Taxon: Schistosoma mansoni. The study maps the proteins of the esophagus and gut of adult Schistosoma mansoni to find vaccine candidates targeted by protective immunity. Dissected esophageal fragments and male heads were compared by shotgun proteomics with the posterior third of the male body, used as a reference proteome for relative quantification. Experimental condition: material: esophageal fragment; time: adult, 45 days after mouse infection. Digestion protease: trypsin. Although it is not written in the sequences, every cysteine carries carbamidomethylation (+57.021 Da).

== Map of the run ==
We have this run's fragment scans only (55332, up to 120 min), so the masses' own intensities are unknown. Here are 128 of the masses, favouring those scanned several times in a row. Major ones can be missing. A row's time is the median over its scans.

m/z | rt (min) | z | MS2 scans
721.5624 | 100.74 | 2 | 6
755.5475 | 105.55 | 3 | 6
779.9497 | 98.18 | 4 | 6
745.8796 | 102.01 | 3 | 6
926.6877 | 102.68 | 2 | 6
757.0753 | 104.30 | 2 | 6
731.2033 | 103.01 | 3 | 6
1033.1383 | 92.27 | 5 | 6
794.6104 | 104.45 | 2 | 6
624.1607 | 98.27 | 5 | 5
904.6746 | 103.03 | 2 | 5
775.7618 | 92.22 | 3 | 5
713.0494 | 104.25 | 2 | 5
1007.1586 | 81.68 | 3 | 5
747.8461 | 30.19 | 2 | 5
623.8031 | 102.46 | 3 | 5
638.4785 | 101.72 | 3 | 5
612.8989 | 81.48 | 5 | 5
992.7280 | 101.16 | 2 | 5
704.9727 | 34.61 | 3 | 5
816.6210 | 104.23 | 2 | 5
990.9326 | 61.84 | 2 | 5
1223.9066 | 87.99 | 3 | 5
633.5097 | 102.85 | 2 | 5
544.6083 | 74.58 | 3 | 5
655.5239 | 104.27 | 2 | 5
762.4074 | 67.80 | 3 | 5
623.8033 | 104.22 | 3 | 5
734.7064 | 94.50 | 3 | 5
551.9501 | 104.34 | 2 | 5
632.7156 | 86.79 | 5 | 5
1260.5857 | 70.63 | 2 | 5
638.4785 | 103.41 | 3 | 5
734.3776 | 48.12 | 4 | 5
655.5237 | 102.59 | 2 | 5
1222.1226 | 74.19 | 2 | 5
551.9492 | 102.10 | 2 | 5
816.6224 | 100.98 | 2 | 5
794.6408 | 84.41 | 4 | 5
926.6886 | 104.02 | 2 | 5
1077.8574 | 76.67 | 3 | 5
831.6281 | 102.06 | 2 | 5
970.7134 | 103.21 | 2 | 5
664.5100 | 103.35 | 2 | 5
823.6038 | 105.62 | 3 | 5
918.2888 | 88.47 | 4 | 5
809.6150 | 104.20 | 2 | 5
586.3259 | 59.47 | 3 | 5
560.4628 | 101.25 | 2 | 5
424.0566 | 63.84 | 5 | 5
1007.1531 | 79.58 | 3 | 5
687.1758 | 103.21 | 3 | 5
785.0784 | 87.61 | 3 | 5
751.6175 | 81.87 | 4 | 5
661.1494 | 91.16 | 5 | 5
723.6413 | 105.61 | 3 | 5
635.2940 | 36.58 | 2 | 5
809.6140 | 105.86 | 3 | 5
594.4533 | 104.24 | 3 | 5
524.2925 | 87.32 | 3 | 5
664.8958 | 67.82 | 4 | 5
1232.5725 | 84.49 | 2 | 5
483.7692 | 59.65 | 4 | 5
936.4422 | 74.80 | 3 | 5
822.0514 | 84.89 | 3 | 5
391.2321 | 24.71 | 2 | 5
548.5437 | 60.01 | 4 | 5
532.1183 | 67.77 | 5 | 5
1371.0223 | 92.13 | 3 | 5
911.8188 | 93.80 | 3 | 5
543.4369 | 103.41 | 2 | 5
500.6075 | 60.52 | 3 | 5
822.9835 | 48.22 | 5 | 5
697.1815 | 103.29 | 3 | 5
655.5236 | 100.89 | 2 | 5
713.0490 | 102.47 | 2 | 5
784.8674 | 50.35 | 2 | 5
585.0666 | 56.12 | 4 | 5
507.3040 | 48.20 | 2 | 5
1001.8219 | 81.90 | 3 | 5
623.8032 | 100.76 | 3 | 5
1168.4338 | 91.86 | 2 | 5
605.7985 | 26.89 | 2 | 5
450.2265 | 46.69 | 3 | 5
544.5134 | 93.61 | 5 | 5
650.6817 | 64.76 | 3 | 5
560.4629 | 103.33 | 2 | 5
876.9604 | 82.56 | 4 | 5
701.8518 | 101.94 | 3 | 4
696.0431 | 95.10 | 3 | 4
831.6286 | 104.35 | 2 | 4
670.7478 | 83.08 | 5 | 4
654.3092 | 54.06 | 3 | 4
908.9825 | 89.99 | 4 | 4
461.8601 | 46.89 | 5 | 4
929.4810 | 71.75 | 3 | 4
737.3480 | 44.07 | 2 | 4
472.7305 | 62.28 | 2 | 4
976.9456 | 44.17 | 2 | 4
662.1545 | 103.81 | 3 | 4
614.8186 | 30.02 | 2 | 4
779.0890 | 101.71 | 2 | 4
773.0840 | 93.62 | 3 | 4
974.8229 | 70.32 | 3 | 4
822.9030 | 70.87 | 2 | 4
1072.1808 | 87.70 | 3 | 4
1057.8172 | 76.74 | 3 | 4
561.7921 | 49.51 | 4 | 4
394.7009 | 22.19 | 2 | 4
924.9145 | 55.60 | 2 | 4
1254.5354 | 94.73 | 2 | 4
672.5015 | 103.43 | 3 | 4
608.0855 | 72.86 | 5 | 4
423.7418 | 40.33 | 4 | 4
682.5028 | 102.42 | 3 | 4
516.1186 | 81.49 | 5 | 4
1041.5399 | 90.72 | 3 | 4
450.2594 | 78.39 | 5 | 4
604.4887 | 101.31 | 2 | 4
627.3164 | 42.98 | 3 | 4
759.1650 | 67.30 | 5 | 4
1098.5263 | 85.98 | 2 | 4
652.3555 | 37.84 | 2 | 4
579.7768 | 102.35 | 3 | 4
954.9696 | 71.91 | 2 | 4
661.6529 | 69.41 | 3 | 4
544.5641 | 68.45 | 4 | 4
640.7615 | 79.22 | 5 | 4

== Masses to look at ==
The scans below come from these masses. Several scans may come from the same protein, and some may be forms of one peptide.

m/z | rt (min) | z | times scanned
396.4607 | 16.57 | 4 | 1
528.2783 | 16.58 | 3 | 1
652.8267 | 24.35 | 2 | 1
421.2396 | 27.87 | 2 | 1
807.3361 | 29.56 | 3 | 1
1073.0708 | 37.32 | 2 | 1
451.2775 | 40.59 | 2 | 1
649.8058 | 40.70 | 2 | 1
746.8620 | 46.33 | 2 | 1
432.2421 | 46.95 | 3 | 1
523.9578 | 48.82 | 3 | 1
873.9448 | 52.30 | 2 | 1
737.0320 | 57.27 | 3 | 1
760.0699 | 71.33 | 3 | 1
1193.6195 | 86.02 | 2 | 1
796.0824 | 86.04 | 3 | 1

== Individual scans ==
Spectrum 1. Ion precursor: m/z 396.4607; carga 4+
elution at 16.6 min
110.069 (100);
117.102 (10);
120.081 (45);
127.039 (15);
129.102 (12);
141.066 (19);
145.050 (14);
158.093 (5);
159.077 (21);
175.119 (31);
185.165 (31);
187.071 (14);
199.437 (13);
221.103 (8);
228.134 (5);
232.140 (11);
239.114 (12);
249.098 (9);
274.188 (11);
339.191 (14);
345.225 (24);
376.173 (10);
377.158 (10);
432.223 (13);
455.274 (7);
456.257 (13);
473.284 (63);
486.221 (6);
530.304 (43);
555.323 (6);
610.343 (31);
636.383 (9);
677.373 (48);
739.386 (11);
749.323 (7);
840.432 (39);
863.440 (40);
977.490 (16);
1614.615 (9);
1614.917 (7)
ID: IVQQHHTEHQAVR (firm, 99%)
Source protein: Putative atlastin (G4VPP5)
Fragment assignments: 110.069 (imm H) | 473.284 (y4) | 840.432 (y7) | 175.119 (y1) | 185.165 (a2) | 610.343 (y5) | 345.225 (y3) | 977.490 (y8) | 456.257 (y4-NH3) | 239.114 (internal HT) | 274.188 (y2) | 739.386 (y6) | 376.173 (internal HHT) | 221.103 (internal HT-H2O) | 455.274 (y4-H2O) | 158.093 (y1-NH3) | 228.134 (internal VQ)

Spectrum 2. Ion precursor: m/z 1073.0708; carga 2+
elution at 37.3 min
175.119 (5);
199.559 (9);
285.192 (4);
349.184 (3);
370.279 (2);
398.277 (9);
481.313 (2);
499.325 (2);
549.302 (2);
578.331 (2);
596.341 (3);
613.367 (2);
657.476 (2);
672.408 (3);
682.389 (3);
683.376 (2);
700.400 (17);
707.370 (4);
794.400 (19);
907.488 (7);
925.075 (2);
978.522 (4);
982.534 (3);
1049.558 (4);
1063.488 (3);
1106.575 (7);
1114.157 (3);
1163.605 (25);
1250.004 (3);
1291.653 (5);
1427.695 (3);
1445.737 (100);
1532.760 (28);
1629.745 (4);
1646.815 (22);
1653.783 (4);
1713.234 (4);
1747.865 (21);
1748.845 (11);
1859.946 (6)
ID: KGVLTNSPGQGGAAISGTSLSSR (firm, 99%)
Source protein: Histone H2A (G4VN61)
Fragment assignments: 1445.737 (y16) | 1532.760 (y17) | 1163.605 (y13) | 1646.815 (y18) | 1747.865 (y19) | 794.400 (y8) | 700.400 (b7) | 398.277 (b4) | 1106.575 (y12) | 907.488 (y9) | 1291.653 (y14) | 175.119 (y1) | 1049.558 (y11) | 978.522 (y10) | 285.192 (b3) | 707.370 (y7) | 349.184 (y3) | 596.341 (b6-NH3) | 982.534 (b10) | 672.408 (a7) | 682.389 (b7-H2O) | 370.279 (a4) | 481.313 (b5-H2O) | 549.302 (y5) | 683.376 (b7-NH3) | 613.367 (b6) | 499.325 (b5)

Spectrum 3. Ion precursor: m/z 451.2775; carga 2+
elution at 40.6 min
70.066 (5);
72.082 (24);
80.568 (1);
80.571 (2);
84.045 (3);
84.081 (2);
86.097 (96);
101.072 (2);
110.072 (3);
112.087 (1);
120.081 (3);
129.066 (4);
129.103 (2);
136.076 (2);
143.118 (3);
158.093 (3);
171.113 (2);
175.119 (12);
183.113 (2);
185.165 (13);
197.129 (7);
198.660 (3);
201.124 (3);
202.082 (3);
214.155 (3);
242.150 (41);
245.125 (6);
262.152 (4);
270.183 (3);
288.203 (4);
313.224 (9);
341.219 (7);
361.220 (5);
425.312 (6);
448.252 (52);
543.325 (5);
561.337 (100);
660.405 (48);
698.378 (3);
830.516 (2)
ID: AGLVISVSR (firm, 99%)
Source protein: Histone H2A (G4VN61)
Fragment assignments: 561.337 (y5) | 86.097 (imm L/I) | 448.252 (y4) | 660.405 (y6) | 242.150 (b3) | 72.082 (imm V) | 175.119 (y1) | 313.224 (a4) | 341.219 (b4) | 245.125 (y2-NH3) | 361.220 (y3) | 543.325 (y5-H2O) | 129.066 (b2) | 262.152 (y2) | 214.155 (a3) | 270.183 (internal GLV) | 158.093 (y1-NH3) | 201.124 (internal IS) | 143.118 (internal GL-CO) | 171.113 (internal GL) | 101.072 (a2) | 830.516 (y8) | 183.113 (internal IS-H2O) | 112.087 (imm R-NH3)

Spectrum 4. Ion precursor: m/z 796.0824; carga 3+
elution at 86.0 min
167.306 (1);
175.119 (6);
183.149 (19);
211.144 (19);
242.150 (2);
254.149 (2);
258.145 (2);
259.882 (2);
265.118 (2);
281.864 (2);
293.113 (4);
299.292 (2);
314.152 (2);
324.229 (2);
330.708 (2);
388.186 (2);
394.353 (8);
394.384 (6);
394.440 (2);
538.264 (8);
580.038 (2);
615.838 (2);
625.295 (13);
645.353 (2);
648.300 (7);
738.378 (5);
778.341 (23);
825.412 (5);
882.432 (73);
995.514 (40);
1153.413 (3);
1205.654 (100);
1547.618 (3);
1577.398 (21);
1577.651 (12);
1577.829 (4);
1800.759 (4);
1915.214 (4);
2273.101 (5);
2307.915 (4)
ID: QLYENFLSSVPLLGSLSAYER (firm, 99%)
Source protein: Camp-dependent protein kinase regulatory chain,putative (G4LUC8)
Fragment assignments: 1205.654 (y11) | 882.432 (y8) | 995.514 (y9) | 778.341 (b6-NH3) | 211.144 (internal PL) | 183.149 (internal PL-CO) | 625.295 (y5) | 538.264 (y4) | 648.300 (b5) | 175.119 (y1) | 825.412 (y7) | 738.378 (y6) | 293.113 (internal YE) | 324.229 (internal PLL) | 242.150 (b2) | 388.186 (b3-NH3) | 258.145 (internal LGS) | 265.118 (internal YE-CO)

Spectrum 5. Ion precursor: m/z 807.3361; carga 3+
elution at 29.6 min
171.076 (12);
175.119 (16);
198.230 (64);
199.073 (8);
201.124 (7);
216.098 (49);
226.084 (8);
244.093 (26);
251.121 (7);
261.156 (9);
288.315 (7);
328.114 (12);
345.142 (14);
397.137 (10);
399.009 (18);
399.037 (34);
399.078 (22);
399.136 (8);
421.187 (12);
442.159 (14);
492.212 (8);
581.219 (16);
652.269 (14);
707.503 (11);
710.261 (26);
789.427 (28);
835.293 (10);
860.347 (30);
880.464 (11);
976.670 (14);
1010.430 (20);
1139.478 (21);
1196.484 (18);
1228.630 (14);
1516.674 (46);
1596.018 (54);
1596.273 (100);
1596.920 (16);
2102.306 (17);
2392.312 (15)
ID: TNENLEPDSSHQCVVECCNK (good, 90%)
Source protein: Serine/threonine-protein kinase DDB_G0282963 (A0A3Q0KVL5)
Fragment assignments: 216.098 (b2) | 860.347 (y14²⁺) | 710.261 (y5) | 1196.484 (y9) | 581.219 (y4) | 442.159 (b4-NH3) | 652.269 (internal PDSSHQ) | 345.142 (b3) | 328.114 (b3-NH3) | 421.187 (y3) | 261.156 (y2) | 199.073 (b2-NH3)

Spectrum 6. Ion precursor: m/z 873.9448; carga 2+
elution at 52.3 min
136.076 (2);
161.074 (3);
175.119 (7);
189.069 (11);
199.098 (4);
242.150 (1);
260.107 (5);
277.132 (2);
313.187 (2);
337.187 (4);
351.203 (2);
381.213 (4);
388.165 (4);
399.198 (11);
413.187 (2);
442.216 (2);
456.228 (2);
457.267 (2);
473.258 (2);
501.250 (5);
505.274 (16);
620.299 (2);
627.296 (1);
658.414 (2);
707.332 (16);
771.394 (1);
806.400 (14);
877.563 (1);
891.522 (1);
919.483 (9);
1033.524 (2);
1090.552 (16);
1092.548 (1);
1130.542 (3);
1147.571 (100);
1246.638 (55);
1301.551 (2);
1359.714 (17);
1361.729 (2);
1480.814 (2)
ID: GMAQLVGGNLVSDQTTR (firm, 99%)
Source protein: Putative atlastin (G4VPP5)
Fragment assignments: 1147.571 (y11) | 1246.638 (y12) | 1359.714 (y13) | 707.332 (y6) | 505.274 (y4) | 1090.552 (y10) | 806.400 (y7) | 189.069 (b2) | 919.483 (y8) | 175.119 (y1) | 260.107 (b3) | 501.250 (b5) | 388.165 (b4) | 161.074 (a2) | 1130.542 (y11-NH3) | 620.299 (y5) | 313.187 (internal AQL) | 1033.524 (y9) | 242.150 (internal QL) | 771.394 (y15-NH3²⁺)

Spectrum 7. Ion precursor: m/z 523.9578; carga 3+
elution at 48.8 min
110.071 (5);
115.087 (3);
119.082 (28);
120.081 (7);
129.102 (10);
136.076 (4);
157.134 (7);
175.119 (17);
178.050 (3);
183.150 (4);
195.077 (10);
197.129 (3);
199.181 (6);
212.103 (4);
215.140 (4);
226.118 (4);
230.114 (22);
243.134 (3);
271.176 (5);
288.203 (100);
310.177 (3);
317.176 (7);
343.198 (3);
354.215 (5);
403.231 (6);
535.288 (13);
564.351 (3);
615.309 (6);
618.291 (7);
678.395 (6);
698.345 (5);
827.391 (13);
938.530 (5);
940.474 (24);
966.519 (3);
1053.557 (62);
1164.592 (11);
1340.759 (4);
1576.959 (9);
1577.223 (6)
ID: TQLLETLRPDDIR (firm, 99%)
Source protein: Camp-dependent protein kinase regulatory chain,putative (G4LUC8)
Fragment assignments: 288.203 (y2) | 230.114 (b2) | 175.119 (y1) | 615.309 (y5) | 403.231 (y3) | 271.176 (y2-NH3) | 938.530 (b8-NH3) | 1340.759 (y11) | 212.103 (b2-H2O) | 343.198 (b3)
Apparently also in the isolation window: KGPAPLNLEIPQYK, 3+, precursor 523.30. Ions: 310.177 (y2) | 354.215 (b4) | 535.288 (y4) | 564.351 (b6) | 678.395 (b7)

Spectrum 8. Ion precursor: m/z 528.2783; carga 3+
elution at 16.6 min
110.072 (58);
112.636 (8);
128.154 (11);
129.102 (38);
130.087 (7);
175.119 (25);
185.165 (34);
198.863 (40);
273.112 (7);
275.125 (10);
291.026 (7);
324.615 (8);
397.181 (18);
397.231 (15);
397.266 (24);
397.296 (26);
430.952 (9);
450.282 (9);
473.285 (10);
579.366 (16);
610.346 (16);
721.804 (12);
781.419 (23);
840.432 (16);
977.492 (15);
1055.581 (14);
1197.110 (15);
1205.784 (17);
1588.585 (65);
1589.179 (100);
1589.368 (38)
Same neutral mass as scan 1, at another charge and at about the same time. Shared peaks include that scan's y1, y4, y5, y7 and y8.
ID: IVQQHHTEHQAVR (good, 90%)
Source protein: Putative atlastin (G4VPP5)
Fragment assignments: 110.072 (imm H) | 185.165 (a2) | 175.119 (y1) | 840.432 (y7) | 610.346 (y5) | 977.492 (y8) | 473.285 (y4)

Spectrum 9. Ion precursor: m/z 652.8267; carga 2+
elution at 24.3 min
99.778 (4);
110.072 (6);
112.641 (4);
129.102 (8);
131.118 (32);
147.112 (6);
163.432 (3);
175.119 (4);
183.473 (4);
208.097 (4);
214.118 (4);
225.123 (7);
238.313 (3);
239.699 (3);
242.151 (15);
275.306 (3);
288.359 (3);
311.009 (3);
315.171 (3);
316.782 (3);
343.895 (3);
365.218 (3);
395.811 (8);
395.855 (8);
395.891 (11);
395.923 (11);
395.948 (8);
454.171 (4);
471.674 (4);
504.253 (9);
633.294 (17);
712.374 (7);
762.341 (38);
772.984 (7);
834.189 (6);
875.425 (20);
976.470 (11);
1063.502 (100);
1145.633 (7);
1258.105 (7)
ID: LQSTIEETNNR (firm, 99%)
Source protein: ELKS/RAB6-interacting/CAST family member 2 (A0A5K4FCC9)
Fragment assignments: 1063.502 (y9) | 762.341 (y6) | 875.425 (y7) | 633.294 (y5) | 242.151 (b2) | 976.470 (y8) | 504.253 (y4) | 225.123 (b2-NH3) | 175.119 (y1)

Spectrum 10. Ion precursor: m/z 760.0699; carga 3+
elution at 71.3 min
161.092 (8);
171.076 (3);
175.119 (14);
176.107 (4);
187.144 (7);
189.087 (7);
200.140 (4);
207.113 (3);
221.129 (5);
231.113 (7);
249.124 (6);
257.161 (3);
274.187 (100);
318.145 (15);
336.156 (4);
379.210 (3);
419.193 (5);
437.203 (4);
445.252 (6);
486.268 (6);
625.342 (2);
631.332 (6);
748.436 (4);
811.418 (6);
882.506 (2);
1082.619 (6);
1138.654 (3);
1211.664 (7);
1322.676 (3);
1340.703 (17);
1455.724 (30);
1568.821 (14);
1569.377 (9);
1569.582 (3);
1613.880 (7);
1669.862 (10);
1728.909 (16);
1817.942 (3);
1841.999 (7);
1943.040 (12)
ID: TSFTLDEESLSSILLRPDVR (good, 90%)
Source protein: Putative atlastin (G4VPP5)
Fragment assignments: 274.187 (y2) | 1728.909 (y15) | 318.145 (b3-H2O) | 175.119 (y1) | 1943.040 (y17) | 161.092 (a2) | 189.087 (b2) | 1841.999 (y16) | 231.113 (internal FT-H2O) | 1613.880 (y14) | 249.124 (internal FT) | 486.268 (y4) | 221.129 (internal FT-CO) | 419.193 (b4-H2O) | 437.203 (b4) | 336.156 (b3) | 171.076 (b2-H2O) | 257.161 (y2-NH3) | 1138.654 (y10-NH3) | 625.342 (y5-NH3)

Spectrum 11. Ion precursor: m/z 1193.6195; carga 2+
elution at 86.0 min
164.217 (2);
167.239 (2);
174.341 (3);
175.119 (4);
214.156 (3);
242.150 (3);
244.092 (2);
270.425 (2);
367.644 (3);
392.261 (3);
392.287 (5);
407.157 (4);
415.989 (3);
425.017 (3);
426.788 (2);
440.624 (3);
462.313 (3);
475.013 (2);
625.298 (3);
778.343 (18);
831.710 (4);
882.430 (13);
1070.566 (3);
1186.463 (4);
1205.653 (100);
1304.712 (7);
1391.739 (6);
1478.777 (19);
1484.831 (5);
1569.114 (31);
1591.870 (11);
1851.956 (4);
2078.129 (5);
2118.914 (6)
The same neutral mass as scan 4, in a different charge state and at about the same time. The peaks in common include scan 4's b2, y1, y5, y8 and y11.
ID: QLYENFLSSVPLLGSLSAYER (good, 90%)
Source protein: Camp-dependent protein kinase regulatory chain,putative (G4LUC8)
Fragment assignments: 1205.653 (y11) | 1478.777 (y14) | 778.343 (b6-NH3) | 882.430 (y8) | 1591.870 (y15) | 1304.712 (y12) | 1391.739 (b12) | 175.119 (y1) | 407.157 (internal YEN) | 625.298 (y5) | 214.156 (a2) | 242.150 (b2) | 244.092 (internal EN)

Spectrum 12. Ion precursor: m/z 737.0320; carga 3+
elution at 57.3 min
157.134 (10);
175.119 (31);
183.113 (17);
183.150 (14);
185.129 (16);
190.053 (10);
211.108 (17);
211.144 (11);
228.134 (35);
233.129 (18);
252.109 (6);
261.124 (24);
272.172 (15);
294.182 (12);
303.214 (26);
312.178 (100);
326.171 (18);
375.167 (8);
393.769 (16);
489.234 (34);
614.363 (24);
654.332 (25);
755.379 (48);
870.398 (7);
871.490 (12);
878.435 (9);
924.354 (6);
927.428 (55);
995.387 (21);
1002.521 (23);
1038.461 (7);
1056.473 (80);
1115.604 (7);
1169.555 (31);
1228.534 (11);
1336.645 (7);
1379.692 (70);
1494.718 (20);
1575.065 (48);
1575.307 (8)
ID: LNNPYIDPLIEGDTGGIDHR (firm, 99%)
Source protein: ELKS/RAB6-interacting/CAST family member 2 (A0A5K4FCC9)
Fragment assignments: 312.178 (y2) | 1056.473 (y10) | 1379.692 (y13) | 927.428 (y9) | 755.379 (y7) | 228.134 (b2) | 489.234 (internal PYID) | 1169.555 (y11) | 175.119 (y1) | 654.332 (y6) | 261.124 (internal PY) | 1494.718 (y14) | 233.129 (internal PY-CO) | 326.171 (internal IDP) | 211.108 (b2-NH3) | 183.150 (internal PL-CO) | 211.144 (internal PL) | 375.167 (internal NPY) | 870.398 (y8) | 1038.461 (y10-H2O)

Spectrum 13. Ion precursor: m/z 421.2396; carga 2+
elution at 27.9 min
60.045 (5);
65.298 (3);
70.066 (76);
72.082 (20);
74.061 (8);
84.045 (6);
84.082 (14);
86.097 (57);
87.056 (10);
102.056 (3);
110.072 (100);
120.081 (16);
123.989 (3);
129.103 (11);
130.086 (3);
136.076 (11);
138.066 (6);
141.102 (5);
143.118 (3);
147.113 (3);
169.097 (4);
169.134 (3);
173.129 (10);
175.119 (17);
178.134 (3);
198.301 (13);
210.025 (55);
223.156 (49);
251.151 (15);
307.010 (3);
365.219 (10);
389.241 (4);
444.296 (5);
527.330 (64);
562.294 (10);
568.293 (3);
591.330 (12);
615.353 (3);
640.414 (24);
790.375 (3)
ID: HIM[Oxidation]LGVR (firm, 99%)
Source protein: Histone H2A (G4VN61)
Fragment assignments: 110.072 (imm H) | 527.330 (y5-CH4SO) | 86.097 (imm L/I) | 223.156 (a2) | 640.414 (y6-CH4SO) | 72.082 (imm V) | 175.119 (y1) | 251.151 (b2) | 591.330 (y5) | 444.296 (y4) | 389.241 (prec-CH4SO²⁺) | 568.293 (b5)

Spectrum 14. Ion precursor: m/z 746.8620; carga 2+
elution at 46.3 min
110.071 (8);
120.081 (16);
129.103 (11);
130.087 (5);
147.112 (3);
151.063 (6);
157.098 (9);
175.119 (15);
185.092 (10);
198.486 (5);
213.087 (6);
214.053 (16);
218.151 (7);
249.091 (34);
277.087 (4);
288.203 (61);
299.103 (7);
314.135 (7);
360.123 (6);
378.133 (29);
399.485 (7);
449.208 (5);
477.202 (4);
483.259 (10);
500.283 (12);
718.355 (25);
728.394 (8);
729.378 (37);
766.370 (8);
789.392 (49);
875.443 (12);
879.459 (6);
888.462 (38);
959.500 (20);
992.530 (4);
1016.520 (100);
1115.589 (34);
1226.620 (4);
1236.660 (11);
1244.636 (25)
ID: TM[Oxidation]EVGAVASMPDIR (firm, 99%)
Source protein: Family T2 unassigned peptidase (T02 family) (G4V9Q9)
Fragment assignments: 1016.520 (y10) | 288.203 (y2) | 789.392 (y7) | 888.462 (y8) | 249.091 (b2) | 1115.589 (y11) | 378.133 (b3) | 718.355 (y6) | 1244.636 (y12) | 959.500 (y9) | 175.119 (y1) | 500.283 (y4) | 129.103 (internal VG-CO) | 185.092 (b2-CH4SO) | 483.259 (y4-NH3) | 157.098 (internal VG) | 314.135 (b3-CH4SO) | 360.123 (b3-H2O) | 213.087 (internal PD) | 449.208 (a4) | 1226.620 (y12-H2O) | 277.087 (internal M[Oxidation]E) | 477.202 (b4)

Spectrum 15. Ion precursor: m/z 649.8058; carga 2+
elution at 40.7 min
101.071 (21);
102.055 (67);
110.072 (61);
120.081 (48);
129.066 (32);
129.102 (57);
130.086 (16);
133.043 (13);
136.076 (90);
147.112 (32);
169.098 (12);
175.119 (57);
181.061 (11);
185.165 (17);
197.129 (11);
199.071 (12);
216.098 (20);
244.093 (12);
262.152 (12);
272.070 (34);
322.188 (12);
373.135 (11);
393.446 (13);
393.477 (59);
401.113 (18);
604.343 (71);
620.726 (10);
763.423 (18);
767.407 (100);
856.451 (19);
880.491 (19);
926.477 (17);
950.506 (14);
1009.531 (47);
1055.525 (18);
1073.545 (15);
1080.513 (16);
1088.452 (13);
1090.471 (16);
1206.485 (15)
ID: ECELYTLQSR (firm, 99%)
Source protein: ELKS/RAB6-interacting/CAST family member 2 (A0A5K4FCC9)
Fragment assignments: 767.407 (y6) | 136.076 (imm Y) | 604.343 (y5) | 102.055 (a1) | 175.119 (y1) | 1009.531 (y8) | 272.070 (b2-H2O) | 101.071 (imm Q) | 216.098 (internal QS) | 880.491 (y7) | 401.113 (b3-H2O) | 133.043 (imm C(cam)) | 262.152 (y2)

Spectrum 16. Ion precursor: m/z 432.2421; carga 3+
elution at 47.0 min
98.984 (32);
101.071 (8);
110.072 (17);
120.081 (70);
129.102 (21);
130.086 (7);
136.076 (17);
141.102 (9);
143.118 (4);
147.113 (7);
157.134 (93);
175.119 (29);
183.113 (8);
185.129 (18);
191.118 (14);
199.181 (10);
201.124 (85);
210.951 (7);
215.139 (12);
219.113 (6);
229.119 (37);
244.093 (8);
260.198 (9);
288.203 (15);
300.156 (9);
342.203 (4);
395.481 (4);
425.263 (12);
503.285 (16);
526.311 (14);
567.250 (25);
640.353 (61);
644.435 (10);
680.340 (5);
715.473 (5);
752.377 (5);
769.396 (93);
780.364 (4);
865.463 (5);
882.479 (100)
ID: ALDILENTHLR (firm, 99%)
Source protein: ELKS/RAB6-interacting/CAST family member 2 (A0A5K4FCC9)
Fragment assignments: 882.479 (y7) | 157.134 (a2) | 201.124 (internal LD-CO) | 640.353 (y5) | 229.119 (internal LD) | 175.119 (y1) | 185.129 (b2) | 110.072 (imm H) | 288.203 (y2) | 526.311 (y4) | 425.263 (y3) | 300.156 (b3) | 244.093 (internal EN) | 752.377 (b7-NH3) | 342.203 (internal LDI)

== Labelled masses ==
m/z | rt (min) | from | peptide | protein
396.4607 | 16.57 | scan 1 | IVQQHHTEHQAVR | Putative atlastin (G4VPP5)
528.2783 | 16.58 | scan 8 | IVQQHHTEHQAVR | Putative atlastin (G4VPP5)
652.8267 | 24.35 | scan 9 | LQSTIEETNNR | ELKS/RAB6-interacting/CAST family member 2 (A0A5K4FCC9)
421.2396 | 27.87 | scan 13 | HIM[Oxidation]LGVR | Histone H2A (G4VN61)
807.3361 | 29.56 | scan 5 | TNENLEPDSSHQCVVECCNK | Serine/threonine-protein kinase DDB_G0282963 (A0A3Q0KVL5)
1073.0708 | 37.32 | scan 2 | KGVLTNSPGQGGAAISGTSLSSR | Histone H2A (G4VN61)
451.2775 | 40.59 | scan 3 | AGLVISVSR | Histone H2A (G4VN61)
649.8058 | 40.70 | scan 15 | ECELYTLQSR | ELKS/RAB6-interacting/CAST family member 2 (A0A5K4FCC9)
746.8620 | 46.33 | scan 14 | TM[Oxidation]EVGAVASMPDIR | Family T2 unassigned peptidase (T02 family) (G4V9Q9)
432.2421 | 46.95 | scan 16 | ALDILENTHLR | ELKS/RAB6-interacting/CAST family member 2 (A0A5K4FCC9)
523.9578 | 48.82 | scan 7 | TQLLETLRPDDIR | Camp-dependent protein kinase regulatory chain,putative (G4LUC8)
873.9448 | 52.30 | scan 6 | GMAQLVGGNLVSDQTTR | Putative atlastin (G4VPP5)
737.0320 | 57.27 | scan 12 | LNNPYIDPLIEGDTGGIDHR | ELKS/RAB6-interacting/CAST family member 2 (A0A5K4FCC9)
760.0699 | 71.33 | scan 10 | TSFTLDEESLSSILLRPDVR | Putative atlastin (G4VPP5)
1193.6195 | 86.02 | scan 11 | QLYENFLSSVPLLGSLSAYER | Camp-dependent protein kinase regulatory chain,putative (G4LUC8)
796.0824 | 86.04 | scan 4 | QLYENFLSSVPLLGSLSAYER | Camp-dependent protein kinase regulatory chain,putative (G4LUC8)

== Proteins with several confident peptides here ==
- Scans 1, 6, 8 and 10: 3 peptides of Putative atlastin (G4VPP5). These scans cover residues 21-40, 220-232 and 508-524 of its 525 residues.
- Scans 2, 3 and 13: 3 peptides of Histone H2A (G4VN61). These scans cover residues 22-30, 83-89 and 120-142 of its 156 residues.
- Scans 4, 7 and 11: 2 peptides of Camp-dependent protein kinase regulatory chain,putative (G4LUC8). These scans cover residues 203-223 and 333-345 of its 358 residues.
- Scans 9, 12, 15 and 16: 4 peptides of ELKS/RAB6-interacting/CAST family member 2 (A0A5K4FCC9). These scans cover residues 63-82, 577-586, 1503-1513 and 2164-2174 of its 2398 residues.